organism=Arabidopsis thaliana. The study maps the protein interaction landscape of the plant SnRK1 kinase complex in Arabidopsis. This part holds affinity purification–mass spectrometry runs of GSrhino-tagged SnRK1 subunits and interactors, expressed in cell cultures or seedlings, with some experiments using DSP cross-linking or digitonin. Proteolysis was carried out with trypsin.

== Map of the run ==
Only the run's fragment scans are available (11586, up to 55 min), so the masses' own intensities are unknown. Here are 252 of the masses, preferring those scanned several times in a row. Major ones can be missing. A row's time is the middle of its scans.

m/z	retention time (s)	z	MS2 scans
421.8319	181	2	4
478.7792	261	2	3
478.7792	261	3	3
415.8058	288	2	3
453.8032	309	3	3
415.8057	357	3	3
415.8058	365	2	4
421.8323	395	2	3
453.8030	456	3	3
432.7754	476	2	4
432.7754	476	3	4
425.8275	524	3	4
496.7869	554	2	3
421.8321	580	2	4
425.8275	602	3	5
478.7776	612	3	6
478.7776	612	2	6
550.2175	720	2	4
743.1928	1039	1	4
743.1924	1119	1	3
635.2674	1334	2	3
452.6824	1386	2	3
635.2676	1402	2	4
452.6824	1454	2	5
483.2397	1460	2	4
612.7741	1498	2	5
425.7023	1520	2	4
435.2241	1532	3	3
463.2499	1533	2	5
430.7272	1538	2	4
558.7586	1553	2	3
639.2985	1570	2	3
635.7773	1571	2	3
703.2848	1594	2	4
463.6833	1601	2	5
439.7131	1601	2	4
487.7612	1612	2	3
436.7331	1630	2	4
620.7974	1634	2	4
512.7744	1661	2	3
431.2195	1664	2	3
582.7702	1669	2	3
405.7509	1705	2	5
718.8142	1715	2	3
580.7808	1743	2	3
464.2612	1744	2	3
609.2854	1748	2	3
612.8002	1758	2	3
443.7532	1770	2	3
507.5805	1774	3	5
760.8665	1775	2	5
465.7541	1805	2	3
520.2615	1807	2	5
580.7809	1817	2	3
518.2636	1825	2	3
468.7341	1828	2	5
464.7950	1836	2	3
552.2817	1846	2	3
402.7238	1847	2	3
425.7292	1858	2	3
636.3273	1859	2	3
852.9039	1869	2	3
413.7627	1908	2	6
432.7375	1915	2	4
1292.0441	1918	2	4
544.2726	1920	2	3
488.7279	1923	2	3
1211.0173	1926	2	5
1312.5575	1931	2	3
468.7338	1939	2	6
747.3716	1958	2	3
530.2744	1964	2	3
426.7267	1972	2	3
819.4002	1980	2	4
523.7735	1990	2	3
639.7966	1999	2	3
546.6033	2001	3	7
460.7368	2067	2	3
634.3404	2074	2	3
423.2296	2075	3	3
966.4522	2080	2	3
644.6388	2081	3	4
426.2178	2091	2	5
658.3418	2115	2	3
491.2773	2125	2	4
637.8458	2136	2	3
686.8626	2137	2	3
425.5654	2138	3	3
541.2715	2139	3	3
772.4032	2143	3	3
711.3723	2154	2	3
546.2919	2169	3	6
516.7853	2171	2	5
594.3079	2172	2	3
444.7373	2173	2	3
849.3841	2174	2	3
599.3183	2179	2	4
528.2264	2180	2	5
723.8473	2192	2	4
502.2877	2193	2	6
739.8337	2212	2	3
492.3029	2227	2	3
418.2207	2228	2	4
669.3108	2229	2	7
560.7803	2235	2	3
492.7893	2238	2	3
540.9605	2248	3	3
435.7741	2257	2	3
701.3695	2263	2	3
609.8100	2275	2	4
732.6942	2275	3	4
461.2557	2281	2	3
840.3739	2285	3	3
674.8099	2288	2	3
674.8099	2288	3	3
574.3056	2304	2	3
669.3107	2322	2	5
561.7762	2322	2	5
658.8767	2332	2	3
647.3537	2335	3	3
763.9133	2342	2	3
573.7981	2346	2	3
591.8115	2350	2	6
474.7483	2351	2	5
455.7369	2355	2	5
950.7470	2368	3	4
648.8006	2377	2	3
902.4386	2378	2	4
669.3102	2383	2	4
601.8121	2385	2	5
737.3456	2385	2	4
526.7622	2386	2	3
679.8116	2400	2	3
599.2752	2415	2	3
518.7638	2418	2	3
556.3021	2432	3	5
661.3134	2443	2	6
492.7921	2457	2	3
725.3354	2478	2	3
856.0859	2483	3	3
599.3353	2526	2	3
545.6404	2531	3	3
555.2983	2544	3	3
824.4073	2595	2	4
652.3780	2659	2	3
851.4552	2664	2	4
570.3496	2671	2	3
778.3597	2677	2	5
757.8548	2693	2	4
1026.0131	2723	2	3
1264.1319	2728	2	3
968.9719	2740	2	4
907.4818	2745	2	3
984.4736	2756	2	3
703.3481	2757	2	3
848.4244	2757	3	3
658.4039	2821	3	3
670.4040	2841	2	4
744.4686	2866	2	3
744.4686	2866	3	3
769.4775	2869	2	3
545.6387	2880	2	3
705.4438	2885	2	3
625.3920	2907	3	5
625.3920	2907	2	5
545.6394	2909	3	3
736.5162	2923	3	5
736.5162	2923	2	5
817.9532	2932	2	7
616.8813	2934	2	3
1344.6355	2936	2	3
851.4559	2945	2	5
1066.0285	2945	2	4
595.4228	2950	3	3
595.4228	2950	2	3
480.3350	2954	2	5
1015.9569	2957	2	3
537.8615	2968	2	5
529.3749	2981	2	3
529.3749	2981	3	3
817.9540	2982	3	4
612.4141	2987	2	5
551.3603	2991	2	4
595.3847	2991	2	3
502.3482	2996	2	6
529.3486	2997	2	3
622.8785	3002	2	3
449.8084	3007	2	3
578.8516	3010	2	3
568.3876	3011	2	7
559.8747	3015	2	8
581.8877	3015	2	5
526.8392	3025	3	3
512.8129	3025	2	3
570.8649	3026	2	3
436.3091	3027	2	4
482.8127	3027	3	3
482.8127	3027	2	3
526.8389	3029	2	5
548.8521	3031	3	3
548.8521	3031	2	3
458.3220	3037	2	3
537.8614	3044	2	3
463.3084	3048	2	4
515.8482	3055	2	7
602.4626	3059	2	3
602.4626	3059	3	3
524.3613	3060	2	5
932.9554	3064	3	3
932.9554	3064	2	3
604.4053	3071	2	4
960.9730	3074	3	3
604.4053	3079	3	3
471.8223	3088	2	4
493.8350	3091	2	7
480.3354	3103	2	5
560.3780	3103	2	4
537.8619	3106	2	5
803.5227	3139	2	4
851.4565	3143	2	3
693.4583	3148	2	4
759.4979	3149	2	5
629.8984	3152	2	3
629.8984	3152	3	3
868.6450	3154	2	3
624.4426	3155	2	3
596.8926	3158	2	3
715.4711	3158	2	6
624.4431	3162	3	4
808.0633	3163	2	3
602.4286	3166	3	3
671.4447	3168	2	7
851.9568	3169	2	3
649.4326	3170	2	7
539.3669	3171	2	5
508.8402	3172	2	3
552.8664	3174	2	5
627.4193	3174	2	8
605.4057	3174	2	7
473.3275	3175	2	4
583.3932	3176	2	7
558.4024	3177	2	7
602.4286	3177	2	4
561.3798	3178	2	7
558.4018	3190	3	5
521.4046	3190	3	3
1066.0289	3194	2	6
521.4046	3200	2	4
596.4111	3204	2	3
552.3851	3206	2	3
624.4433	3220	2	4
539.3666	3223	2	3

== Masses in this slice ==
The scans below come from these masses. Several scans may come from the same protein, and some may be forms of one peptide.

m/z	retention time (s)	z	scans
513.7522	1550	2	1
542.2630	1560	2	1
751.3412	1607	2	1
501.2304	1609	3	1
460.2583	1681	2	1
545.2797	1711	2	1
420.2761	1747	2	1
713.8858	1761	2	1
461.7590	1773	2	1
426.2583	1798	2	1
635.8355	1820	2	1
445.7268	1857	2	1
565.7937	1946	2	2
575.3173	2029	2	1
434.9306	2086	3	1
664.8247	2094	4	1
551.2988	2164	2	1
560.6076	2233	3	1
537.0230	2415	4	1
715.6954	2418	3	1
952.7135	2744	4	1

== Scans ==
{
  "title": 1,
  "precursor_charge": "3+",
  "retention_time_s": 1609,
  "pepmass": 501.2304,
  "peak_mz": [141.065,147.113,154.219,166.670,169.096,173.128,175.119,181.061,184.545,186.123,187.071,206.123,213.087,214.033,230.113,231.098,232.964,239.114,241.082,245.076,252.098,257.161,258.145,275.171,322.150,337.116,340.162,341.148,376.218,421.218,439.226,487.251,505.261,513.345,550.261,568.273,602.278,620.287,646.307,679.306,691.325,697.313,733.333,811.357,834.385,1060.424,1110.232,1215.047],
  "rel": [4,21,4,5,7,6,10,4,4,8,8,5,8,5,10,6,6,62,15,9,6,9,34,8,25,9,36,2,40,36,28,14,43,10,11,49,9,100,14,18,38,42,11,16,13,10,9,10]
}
Matched peaks:
ion	m/z
y1	147.113
y2	275.171
y3	376.218
y4	505.261
y5	620.287
y6	691.325
b2	239.114
b3	340.162
b4	439.226
b5	568.273
b6	697.313
b7	811.357
y2-H2O	257.161
y2-NH3	258.145
y4-H2O	487.251
y5-H2O	602.278
b3-H2O	322.150
b4-H2O	421.218
b5-H2O	550.261
b6-H2O	679.306
internal AD	187.071
internal ET-H2O	213.087
internal TQ	230.113
internal ET	231.098
internal DE	245.076
Shortlist:
#1 THTVEENADETQK, probability 99%
Protein: DEAD-box ATP-dependent RNA helicase 51 (RH51, Q9LIH9)

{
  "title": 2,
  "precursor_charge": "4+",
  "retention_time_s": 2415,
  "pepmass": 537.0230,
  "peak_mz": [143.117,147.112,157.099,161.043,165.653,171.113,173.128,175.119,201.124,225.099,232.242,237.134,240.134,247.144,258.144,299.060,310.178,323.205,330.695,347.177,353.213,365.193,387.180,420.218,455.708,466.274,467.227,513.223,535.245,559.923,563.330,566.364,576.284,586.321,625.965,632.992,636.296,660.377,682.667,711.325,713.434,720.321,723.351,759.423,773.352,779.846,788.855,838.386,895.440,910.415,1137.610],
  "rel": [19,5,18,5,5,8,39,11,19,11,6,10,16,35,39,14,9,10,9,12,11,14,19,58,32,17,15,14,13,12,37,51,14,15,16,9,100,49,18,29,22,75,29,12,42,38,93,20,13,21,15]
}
Matched peaks:
ion	m/z
y1	175.119
y4	420.218
y5	535.245
y6	636.296
y7	773.352
y7++	387.180
y8	910.415
y8++	455.708
y9++	513.223
y13++	720.321
y14++	788.855
y15++	838.386
y17+++	625.965
y19+++	682.667
b2	157.099
y13-H2O++	711.325
y14-H2O++	779.846
internal GL-CO	143.117
internal GL	171.113
internal LS-CO	173.128
internal LS	201.124
internal HS	225.099
internal VH	237.134
internal GLS-H2O	240.134
internal GLS	258.144
Shortlist:
#1 VGLSIVHSLVDDHHTDSSAR, probability 99%
Protein: a variant or close relative of FCS-Like Zinc finger 10 (FLZ10, Q9LYE4)

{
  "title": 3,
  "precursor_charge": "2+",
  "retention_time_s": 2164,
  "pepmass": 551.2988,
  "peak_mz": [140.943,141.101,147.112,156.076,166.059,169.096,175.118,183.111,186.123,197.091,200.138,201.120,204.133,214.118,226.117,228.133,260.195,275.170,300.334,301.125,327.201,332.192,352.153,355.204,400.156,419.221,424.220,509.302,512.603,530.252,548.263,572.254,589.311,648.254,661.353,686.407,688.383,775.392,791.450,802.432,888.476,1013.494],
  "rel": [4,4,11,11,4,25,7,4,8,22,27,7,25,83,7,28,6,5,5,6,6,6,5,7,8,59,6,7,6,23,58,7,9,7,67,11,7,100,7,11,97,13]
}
Matched peaks:
ion	m/z
y1	147.112
y2	204.133
y3	275.170
y4	332.192
y5	419.221
y6	548.263
y7	661.353
y8	775.392
y9	888.476
b2	214.118
b3	327.201
y6-H2O	530.252
b2-NH3	197.091
b4-NH3	424.220
a2	186.123
internal NL-CO	200.138
internal NL	228.133
Shortlist:
#1 VNLNIESGAGK, probability 99%
Protein: DEAD-box ATP-dependent RNA helicase 51 (RH51, Q9LIH9)

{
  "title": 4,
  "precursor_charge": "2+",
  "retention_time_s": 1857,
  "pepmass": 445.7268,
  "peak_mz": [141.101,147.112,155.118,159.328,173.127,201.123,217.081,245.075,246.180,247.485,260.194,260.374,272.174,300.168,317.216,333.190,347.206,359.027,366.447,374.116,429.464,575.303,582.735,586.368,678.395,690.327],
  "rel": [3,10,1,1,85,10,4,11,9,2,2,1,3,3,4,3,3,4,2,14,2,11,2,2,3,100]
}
Matched peaks:
ion	m/z
y1	147.112
y2	260.194
y3	317.216
y5	575.303
y6	690.327
b2	201.123
a2	173.127
internal DE-CO	217.081
internal DE	245.075
internal DEE	374.116
Shortlist:
#1 LSDEEGLK, probability 98%
Protein: Putative peroxisomal acyl-coenzyme A oxidase 1.2 (ACX1.2, Q9ZQP2)

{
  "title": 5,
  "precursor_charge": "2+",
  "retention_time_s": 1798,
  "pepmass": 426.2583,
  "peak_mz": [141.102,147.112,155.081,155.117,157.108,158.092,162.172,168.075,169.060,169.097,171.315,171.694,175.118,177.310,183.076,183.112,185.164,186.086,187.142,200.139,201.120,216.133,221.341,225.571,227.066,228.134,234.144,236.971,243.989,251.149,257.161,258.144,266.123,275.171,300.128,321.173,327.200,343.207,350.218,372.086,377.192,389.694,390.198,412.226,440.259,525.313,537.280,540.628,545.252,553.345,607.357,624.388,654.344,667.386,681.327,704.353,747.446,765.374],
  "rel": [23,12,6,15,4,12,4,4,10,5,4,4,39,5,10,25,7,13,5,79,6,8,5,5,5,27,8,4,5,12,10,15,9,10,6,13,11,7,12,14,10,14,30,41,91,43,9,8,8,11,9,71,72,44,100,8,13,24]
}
Matched peaks:
ion	m/z
y1	147.112
y2	275.171
y3	412.226
y4	525.313
y5	624.388
b2	228.134
b3	327.200
y2-H2O	257.161
y2-NH3	258.144
y5-NH3	607.357
a2	200.139
internal VLH	350.218
Shortlist:
#1 NLVLHQK, probability 98%
Protein: Uncharacterized protein (C24_LOCUS7939, A0A5S9WZ10)

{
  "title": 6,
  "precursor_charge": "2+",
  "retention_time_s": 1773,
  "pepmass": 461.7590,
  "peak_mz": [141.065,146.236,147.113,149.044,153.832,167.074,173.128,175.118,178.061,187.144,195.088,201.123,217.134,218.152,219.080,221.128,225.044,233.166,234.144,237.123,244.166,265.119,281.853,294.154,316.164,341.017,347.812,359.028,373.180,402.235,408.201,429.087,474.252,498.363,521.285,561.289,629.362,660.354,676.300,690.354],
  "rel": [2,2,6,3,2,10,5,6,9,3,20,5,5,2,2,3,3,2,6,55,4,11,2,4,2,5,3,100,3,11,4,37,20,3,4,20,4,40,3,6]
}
Matched peaks:
ion	m/z
y1	147.113
y2	234.144
y4	402.235
y6	629.362
b2	195.088
b3	294.154
b4	408.201
b5	521.285
Shortlist:
#1 GHVNLPASK, probability 90%
Protein: Probable pectin methyltransferase QUA3 (QUA3, Q93W95)

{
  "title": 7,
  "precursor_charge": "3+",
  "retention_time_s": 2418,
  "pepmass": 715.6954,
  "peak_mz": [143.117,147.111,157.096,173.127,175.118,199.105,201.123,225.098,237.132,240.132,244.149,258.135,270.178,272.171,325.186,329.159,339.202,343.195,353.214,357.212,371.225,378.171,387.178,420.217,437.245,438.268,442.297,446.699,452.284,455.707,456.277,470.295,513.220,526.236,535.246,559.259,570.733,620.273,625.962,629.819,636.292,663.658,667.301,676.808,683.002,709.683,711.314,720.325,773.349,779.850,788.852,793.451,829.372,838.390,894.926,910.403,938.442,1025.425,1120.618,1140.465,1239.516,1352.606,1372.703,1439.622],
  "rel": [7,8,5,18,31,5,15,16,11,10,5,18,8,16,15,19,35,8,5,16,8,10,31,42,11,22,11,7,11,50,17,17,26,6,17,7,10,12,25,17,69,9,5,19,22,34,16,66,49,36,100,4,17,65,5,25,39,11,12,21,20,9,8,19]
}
The same neutral mass as scan 2, at another charge and at about the same time. Shared peaks include that scan's y7++, y8, y8++, y9++, y13++, y14++, y15++ and y17+++.
Matched peaks:
ion	m/z
y1	175.118
y4	420.217
y5	535.246
y6	636.292
y7	773.349
y7++	387.178
y8	910.403
y8++	455.707
y9	1025.425
y9++	513.220
y10	1140.465
y10++	570.733
y11	1239.516
y11++	620.273
y12	1352.606
y12++	676.808
y13	1439.622
y13++	720.325
y14++	788.852
y15++	838.390
y16++	894.926
y17++	938.442
y17+++	625.962
y18+++	663.658
b2	157.096
b3	270.178
b4	357.212
b5	470.295
b8	793.451
b11	1120.618
b13	1372.703
y7-H2O++	378.171
y8-H2O++	446.699
y13-H2O++	711.314
y14-H2O++	779.850
y15-H2O++	829.372
b4-H2O	339.202
b5-H2O	452.284
a5	442.297
p-H2O+++	709.683
internal LS-CO	173.127
internal LS	201.123
internal HS	225.098
internal VH	237.132
internal GLSI	371.225
internal SIVH	437.245
Shortlist:
#1 VGLSIVHSLVDDHHTDSSAR, probability 99%
Protein: a variant or close relative of FCS-Like Zinc finger 10 (FLZ10, Q9LYE4)

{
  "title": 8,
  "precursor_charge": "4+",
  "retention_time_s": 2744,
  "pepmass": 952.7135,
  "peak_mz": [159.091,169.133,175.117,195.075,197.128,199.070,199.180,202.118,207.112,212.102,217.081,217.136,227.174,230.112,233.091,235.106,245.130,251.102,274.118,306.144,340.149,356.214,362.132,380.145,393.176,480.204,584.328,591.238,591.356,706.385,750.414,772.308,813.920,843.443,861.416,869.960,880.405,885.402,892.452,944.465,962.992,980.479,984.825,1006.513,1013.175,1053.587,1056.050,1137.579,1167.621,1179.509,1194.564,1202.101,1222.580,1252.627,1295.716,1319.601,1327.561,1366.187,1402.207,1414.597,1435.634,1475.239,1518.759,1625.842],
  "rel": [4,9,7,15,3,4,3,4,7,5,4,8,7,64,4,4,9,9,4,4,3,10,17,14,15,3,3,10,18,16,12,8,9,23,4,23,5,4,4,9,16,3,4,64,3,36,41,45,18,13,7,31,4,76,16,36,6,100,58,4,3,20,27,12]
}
Matched peaks:
ion	m/z
y1	175.117
y5	591.356
y6	706.385
y7	843.443
y9	1053.587
y10	1167.621
y11	1295.716
y14	1625.842
y15++	869.960
y16++	962.992
y17++	1006.513
y18++	1056.050
y19++	1137.579
y20++	1202.101
y21++	1252.627
y24++	1366.187
y26++	1475.239
y27++	1518.759
b2	230.112
b3	393.176
b4	480.204
b6	772.308
b2-H2O	212.102
b5-H2O	591.238
a2	202.118
internal SE-H2O	199.070
internal SF-CO	207.112
internal SE	217.081
internal YS-H2O	233.091
internal SF	235.106
internal YS	251.102
internal SW	274.118
internal SFA	306.144
internal YSE-H2O	362.132
internal YSE	380.145
W immonium	159.091
Shortlist:
#1 TQYSEYSFAGGLTEYVSWLNTDKNPIHDVLGFR, probability 99%
Protein: DNA gyrase subunit B, mitochondrial (GYRBM, Q94BZ7)

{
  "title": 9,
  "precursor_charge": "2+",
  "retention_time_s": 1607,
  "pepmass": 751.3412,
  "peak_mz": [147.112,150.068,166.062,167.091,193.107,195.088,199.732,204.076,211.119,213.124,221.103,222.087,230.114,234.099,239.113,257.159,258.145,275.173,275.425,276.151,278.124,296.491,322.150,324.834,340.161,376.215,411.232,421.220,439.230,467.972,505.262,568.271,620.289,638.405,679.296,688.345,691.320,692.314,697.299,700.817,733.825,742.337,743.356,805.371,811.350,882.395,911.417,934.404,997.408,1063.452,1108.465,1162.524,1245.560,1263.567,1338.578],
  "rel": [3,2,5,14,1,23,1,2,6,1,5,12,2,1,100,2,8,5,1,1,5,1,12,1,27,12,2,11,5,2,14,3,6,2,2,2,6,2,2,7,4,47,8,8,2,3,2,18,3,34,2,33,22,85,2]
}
The same neutral mass as scan 1, at another charge and at about the same time. Recurring here: scan 1's b5, b7, y1, y2, y3, y4, y5 and y6.
Matched peaks:
ion	m/z
y1	147.112
y2	275.173
y3	376.215
y4	505.262
y5	620.289
y6	691.320
y7	805.371
y8	934.404
y9	1063.452
y10	1162.524
y11	1263.567
y12++	700.817
b2	239.113
b3	340.161
b4	439.230
b5	568.271
b7	811.350
b8	882.395
b9	997.408
y2-H2O	257.159
y2-NH3	258.145
y11-H2O	1245.560
y12-NH3++	692.314
b2-H2O	221.103
b3-H2O	322.150
b4-H2O	421.220
b6-H2O	679.296
b10-H2O	1108.465
a2	211.119
a4	411.232
p-H2O++	742.337
internal TQ	230.114
Shortlist:
#1 THTVEENADETQK, probability 99%
Protein: DEAD-box ATP-dependent RNA helicase 51 (RH51, Q9LIH9)

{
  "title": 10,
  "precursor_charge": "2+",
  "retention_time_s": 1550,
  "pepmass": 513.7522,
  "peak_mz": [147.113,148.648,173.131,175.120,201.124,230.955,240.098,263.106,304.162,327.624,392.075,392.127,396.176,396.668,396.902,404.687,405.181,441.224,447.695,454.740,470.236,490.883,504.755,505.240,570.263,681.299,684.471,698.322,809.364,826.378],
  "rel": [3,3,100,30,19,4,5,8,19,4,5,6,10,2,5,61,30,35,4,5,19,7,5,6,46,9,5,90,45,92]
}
Matched peaks:
ion	m/z
y1	175.120
y2	304.162
y3	441.224
y4	570.263
y5	698.322
y6	826.378
y7++	470.236
b2	201.124
y5-NH3	681.299
y6-NH3	809.364
y6-H2O++	404.687
y6-NH3++	405.181
a2	173.131
p-NH3++	505.240
Shortlist:
#1 SLQQEHER, probability 99%
Protein: Protein CROWDED NUCLEI 4 (CRWN4, Q9FLH0)

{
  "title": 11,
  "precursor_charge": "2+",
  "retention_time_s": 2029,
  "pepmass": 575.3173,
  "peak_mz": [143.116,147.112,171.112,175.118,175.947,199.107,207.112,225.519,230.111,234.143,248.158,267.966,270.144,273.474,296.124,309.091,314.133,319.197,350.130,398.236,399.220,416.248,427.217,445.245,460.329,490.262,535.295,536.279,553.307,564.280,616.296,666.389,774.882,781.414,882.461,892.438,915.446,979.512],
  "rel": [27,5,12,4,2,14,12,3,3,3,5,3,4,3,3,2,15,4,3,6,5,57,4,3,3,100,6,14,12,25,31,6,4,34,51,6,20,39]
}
Matched peaks:
ion	m/z
y1	147.112
y2	248.158
y3	319.197
y4	416.248
y5	553.307
y6	666.389
y7	781.414
y8	882.461
y9	979.512
y9++	490.262
b2	171.112
y4-H2O	398.236
y4-NH3	399.220
y5-H2O	535.295
y5-NH3	536.279
a2	143.116
internal PT	199.107
internal PAT	270.144
internal PTD-H2O	296.124
internal PTD	314.133
internal IPTD	427.217
Shortlist:
#1 GIPTDLHPATK, probability 99%
Protein: DNA gyrase subunit B, mitochondrial (GYRBM, Q94BZ7)

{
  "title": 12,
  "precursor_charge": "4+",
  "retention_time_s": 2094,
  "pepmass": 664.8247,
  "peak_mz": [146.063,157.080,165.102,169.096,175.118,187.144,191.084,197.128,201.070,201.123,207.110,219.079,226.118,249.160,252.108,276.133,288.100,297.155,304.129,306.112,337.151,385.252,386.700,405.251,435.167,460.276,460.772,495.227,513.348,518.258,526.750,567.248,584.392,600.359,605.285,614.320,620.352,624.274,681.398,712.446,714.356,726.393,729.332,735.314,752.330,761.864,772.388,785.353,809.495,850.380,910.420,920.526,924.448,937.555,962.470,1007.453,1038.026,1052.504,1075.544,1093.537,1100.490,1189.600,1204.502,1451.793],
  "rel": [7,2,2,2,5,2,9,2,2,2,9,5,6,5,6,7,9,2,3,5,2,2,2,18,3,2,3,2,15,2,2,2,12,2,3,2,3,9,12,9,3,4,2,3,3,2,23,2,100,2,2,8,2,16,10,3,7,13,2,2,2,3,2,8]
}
Matched peaks: no assignments
Shortlist: not identified

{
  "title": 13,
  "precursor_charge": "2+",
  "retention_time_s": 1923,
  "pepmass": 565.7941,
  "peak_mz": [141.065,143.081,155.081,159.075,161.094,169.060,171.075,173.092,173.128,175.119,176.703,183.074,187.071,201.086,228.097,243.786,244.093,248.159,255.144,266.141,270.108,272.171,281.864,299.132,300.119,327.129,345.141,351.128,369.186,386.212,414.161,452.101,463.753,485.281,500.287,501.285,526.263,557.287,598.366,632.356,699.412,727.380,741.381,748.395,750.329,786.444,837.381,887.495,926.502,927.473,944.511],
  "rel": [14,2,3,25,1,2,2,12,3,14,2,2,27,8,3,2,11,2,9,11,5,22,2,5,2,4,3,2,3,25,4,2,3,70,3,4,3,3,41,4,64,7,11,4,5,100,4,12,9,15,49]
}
Matched peaks:
ion	m/z
y1	175.119
y2	272.171
y3	386.212
y4	485.281
y5	598.366
y6	699.412
y7	786.444
y8	887.495
y9	944.511
b2	187.071
b3	244.093
b4	345.141
y2-NH3	255.144
y3-NH3	369.186
y9-H2O	926.502
y9-H2O++	463.753
b2-H2O	169.060
b4-H2O	327.129
b5-H2O	414.161
a2	159.075
Shortlist:
#1 GEGTSTIVNPR, probability 99%
Protein: Cell division protein FtsZ homolog 2-1, chloroplastic (FTSZ2-1, O82533)

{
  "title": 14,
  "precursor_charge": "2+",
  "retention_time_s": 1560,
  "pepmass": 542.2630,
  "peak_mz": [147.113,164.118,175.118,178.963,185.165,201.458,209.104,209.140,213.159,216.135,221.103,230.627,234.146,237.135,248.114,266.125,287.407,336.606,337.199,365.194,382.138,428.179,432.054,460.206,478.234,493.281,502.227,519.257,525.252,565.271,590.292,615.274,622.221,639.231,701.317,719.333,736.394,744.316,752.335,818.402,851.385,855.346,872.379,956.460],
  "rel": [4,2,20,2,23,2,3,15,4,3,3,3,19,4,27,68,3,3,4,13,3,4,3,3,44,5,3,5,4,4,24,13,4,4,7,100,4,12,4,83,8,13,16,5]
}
Matched peaks:
ion	m/z
y1	175.118
y4	519.257
y5	590.292
y6	719.333
y7	818.402
y8++	478.234
b3	266.125
b4	365.194
b6	565.271
y4-NH3	502.227
y6-H2O	701.317
b3-H2O	248.114
a4	337.199
internal AH	209.104
internal HV-CO	209.140
internal HV	237.135
Shortlist:
#1 GAHVEANTER, probability 99%
Protein: Uncharacterized protein (C24_LOCUS7939, A0A5S9WZ10)

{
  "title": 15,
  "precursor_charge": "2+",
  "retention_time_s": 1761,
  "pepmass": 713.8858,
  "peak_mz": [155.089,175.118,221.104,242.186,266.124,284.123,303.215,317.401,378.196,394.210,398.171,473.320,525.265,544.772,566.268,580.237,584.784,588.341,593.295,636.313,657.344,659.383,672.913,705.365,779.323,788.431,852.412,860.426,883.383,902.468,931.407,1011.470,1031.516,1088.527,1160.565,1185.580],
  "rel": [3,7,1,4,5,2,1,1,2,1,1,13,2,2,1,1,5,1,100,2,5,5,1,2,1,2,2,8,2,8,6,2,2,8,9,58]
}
Matched peaks:
ion	m/z
y1	175.118
y2	303.215
y4	473.320
y5	588.341
y6	659.383
y7	788.431
y8	902.468
y9	1031.516
y10	1088.527
y10++	544.772
y11	1185.580
y11++	593.295
y12++	657.344
b2	242.186
b10	1011.470
y11-NH3++	584.784
p-NH3++	705.365
internal PGE	284.123
Shortlist:
#1 LKPGENEADGLKR, probability 99%
Protein: Pre-mRNA cleavage factor Im 25 kDa subunit 2 (CFIS2, Q8GXS3)

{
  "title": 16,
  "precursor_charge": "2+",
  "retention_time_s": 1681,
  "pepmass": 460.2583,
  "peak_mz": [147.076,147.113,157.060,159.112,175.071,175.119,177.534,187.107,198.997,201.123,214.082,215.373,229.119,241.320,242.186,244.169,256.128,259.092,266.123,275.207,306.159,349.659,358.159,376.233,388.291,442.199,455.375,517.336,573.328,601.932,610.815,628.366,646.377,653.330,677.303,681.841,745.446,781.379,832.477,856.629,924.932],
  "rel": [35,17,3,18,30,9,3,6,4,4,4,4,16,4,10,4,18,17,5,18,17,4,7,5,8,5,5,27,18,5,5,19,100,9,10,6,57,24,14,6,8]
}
Matched peaks:
ion	m/z
y1	147.113
y2	275.207
y3	388.291
y4	517.336
y5	646.377
y6	745.446
y7	832.477
b2	175.071
y5-H2O	628.366
b2-H2O	157.060
b3-H2O	256.128
a2	147.076
internal SV-CO	159.112
internal SV	187.107
internal VE-CO	201.123
internal VE	229.119
internal LK	242.186
internal EE	259.092
internal VEE	358.159
Shortlist:
#1 SSVEELKK, probability 99%
Protein: DEAD-box ATP-dependent RNA helicase 51 (RH51, Q9LIH9)

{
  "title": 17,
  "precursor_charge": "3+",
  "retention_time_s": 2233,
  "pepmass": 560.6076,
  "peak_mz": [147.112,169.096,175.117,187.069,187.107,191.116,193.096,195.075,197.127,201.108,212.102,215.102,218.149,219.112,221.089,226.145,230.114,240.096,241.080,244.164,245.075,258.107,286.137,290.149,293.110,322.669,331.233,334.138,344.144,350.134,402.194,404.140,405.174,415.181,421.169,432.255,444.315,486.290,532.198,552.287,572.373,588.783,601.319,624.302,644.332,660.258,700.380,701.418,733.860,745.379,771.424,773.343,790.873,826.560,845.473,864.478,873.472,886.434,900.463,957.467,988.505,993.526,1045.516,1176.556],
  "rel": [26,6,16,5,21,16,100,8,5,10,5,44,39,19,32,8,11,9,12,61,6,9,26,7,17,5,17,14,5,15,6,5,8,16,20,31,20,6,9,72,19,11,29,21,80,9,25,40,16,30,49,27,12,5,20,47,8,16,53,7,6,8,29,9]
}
Matched peaks:
ion	m/z
y1	175.117
y4	432.255
y6	644.332
y6++	322.669
y7	745.379
y8	873.472
y9	988.505
y10	1045.516
y11	1176.556
y11++	588.783
y12++	624.302
y15++	790.873
b2	215.102
b3	286.137
a2	187.107
internal AFA	290.149
internal DAF	334.138
internal GDKT	402.194
internal DAFA	405.174
Shortlist:
#1 VDAFAMGDKTPDASVR, probability 99%
Protein: hypothetical protein (AN1_LOCUS26742, A0A654GF01)
Likely also present: GYEAVDEIPK (2+), giving y1 147.112, b2 221.089, y2 244.164, b3 350.134, b4 421.169, y4 486.290, y5 601.319, y6 700.380, y7 771.424, y8 900.463

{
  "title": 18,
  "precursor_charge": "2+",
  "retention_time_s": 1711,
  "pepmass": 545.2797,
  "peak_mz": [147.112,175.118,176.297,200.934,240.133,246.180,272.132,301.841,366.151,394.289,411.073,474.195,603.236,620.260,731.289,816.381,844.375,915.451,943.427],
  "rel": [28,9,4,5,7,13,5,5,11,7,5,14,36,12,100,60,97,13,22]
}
Matched peaks:
ion	m/z
y1	147.112
y2	246.180
b2	272.132
b4	474.195
b5	603.236
b6	731.289
b6++	366.151
b7	844.375
b8	943.427
y8-H2O	915.451
a7	816.381
Shortlist:
#1 RDSDEQIVK, probability 99%
Protein: Protein TORMOZ EMBRYO DEFECTIVE (TOZ, Q9LFE2)

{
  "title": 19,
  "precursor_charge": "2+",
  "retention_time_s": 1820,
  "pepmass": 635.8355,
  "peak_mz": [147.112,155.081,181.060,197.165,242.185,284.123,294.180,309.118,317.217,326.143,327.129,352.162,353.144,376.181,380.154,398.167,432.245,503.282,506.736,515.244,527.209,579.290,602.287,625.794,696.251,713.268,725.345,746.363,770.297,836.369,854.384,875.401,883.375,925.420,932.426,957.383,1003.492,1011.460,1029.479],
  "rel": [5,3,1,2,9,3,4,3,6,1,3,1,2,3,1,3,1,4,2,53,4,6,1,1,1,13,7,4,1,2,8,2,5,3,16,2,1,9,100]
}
Compared with scan 15, the neutral mass is about 156.10 Da lighter. Shared peaks include that scan's b2 and b10. Moved by the same mass: that scan's y2 to 147.112 (y1 here), y4 to 317.217 (y3 here), y5 to 432.245 (y4 here), y6 to 503.282 (y5 here), y8 to 746.363 (y7 here).
Matched peaks:
ion	m/z
y1	147.112
y3	317.217
y4	432.245
y5	503.282
y7	746.363
y8	875.401
y9	932.426
y10	1029.479
y10++	515.244
y11++	579.290
b2	242.185
b10	1011.460
b7-NH3++	376.181
internal PG	155.081
internal PGE	284.123
internal PGEN	398.167
internal PGENE	527.209
Shortlist:
#1 LKPGENEADGLK, probability 99%
Protein: Pre-mRNA cleavage factor Im 25 kDa subunit 2 (CFIS2, Q8GXS3)

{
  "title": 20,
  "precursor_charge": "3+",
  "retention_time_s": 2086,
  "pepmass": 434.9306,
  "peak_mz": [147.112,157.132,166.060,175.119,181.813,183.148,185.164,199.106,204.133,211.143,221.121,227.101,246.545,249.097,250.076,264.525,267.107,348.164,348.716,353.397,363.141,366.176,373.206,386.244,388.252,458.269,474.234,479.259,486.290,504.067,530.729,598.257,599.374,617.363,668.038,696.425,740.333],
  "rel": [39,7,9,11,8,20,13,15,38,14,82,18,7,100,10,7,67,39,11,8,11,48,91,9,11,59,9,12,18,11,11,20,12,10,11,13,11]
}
Matched peaks:
ion	m/z
y1	147.112
y3	373.206
y4	486.290
y5	599.374
y6	696.425
y6++	348.716
b2	267.107
b3	366.176
b4	479.259
b2-H2O	249.097
b3-H2O	348.164
internal PI-CO	183.148
internal PE-CO	199.106
internal PI	211.143
internal PE	227.101
Shortlist:
#1 EHVIKPIIPEK, probability 99%
Protein: S-adenosylmethionine synthase 2 (SAM2, P17562)

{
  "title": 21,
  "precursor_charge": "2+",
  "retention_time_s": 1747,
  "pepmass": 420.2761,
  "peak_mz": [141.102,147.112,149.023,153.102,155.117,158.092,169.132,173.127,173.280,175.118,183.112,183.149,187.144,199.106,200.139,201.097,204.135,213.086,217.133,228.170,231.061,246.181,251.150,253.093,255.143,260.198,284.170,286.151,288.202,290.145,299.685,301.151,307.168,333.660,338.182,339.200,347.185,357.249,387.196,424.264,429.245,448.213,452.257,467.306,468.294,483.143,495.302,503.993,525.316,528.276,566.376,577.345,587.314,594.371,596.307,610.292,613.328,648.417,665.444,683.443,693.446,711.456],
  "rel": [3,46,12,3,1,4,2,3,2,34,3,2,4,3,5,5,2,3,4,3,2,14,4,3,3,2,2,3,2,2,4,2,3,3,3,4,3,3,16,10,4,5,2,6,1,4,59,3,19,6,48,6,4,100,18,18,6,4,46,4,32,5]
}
Matched peaks:
ion	m/z
y1	147.112
y2	246.181
y7	683.443
b4	424.264
b5	495.302
b6	594.371
y2-H2O	228.170
b6-NH3	577.345
a5	467.306
a6	566.376
internal PVAA	339.200
Shortlist:
#1 RPVAAVVK, probability 95%
Protein: RanBP2-type domain-containing protein (At1g48570, A0A178W414)

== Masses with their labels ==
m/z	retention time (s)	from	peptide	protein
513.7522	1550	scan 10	SLQQEHER	CRWN4
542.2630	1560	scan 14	GAHVEANTER	Uncharacterized protein (A0A5S9WZ10)
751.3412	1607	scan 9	THTVEENADETQK	RH51
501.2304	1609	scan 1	THTVEENADETQK	RH51
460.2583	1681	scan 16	SSVEELKK	RH51
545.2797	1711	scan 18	RDSDEQIVK	TOZ
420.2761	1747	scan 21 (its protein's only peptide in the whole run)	RPVAAVVK	RanBP2-type domain-containing protein (A0A178W414) (rests on one peptide)
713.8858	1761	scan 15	LKPGENEADGLKR	CFIS2
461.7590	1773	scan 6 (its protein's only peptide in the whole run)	GHVNLPASK	QUA3 (rests on one peptide)
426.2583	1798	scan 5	NLVLHQK	Uncharacterized protein (A0A5S9WZ10)
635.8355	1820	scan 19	LKPGENEADGLK	CFIS2
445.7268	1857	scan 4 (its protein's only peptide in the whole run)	LSDEEGLK	ACX1.2 (rests on one peptide)
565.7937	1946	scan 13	GEGTSTIVNPR	FTSZ2-1
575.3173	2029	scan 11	GIPTDLHPATK	GYRBM
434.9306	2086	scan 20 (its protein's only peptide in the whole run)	EHVIKPIIPEK	SAM2 (rests on one peptide)
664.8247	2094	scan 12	unknown	-
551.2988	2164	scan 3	VNLNIESGAGK	RH51
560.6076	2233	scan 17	VDAFAMGDKTPDASVR	hypothetical protein (A0A654GF01)
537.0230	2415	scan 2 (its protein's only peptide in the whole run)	VGLSIVHSLVDDHHTDSSAR	a variant or close relative of FLZ10 (rests on one peptide)
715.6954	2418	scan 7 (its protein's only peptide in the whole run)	VGLSIVHSLVDDHHTDSSAR	a variant or close relative of FLZ10 (rests on one peptide)
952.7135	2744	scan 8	TQYSEYSFAGGLTEYVSWLNTDKNPIHDVLGFR	GYRBM

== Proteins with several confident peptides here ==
- Scans 1, 3, 9 and 16: 3 peptides of DEAD-box ATP-dependent RNA helicase 51 (RH51, Q9LIH9). These scans cover residues 7-14, 34-46 and 530-540 of its 568 residues.
- Scans 5 and 14: 2 peptides of Uncharacterized protein (C24_LOCUS7939, A0A5S9WZ10). These scans cover residues 405-414 and 645-651 of its 786 residues.
- Scans 8 and 11: 2 peptides of DNA gyrase subunit B, mitochondrial (GYRBM, Q94BZ7). These scans cover residues 162-172 and 306-338 of its 732 residues.
- Scans 15 and 19: 2 peptides of Pre-mRNA cleavage factor Im 25 kDa subunit 2 (CFIS2, Q8GXS3). These scans cover residues 81-93 of its 200 residues.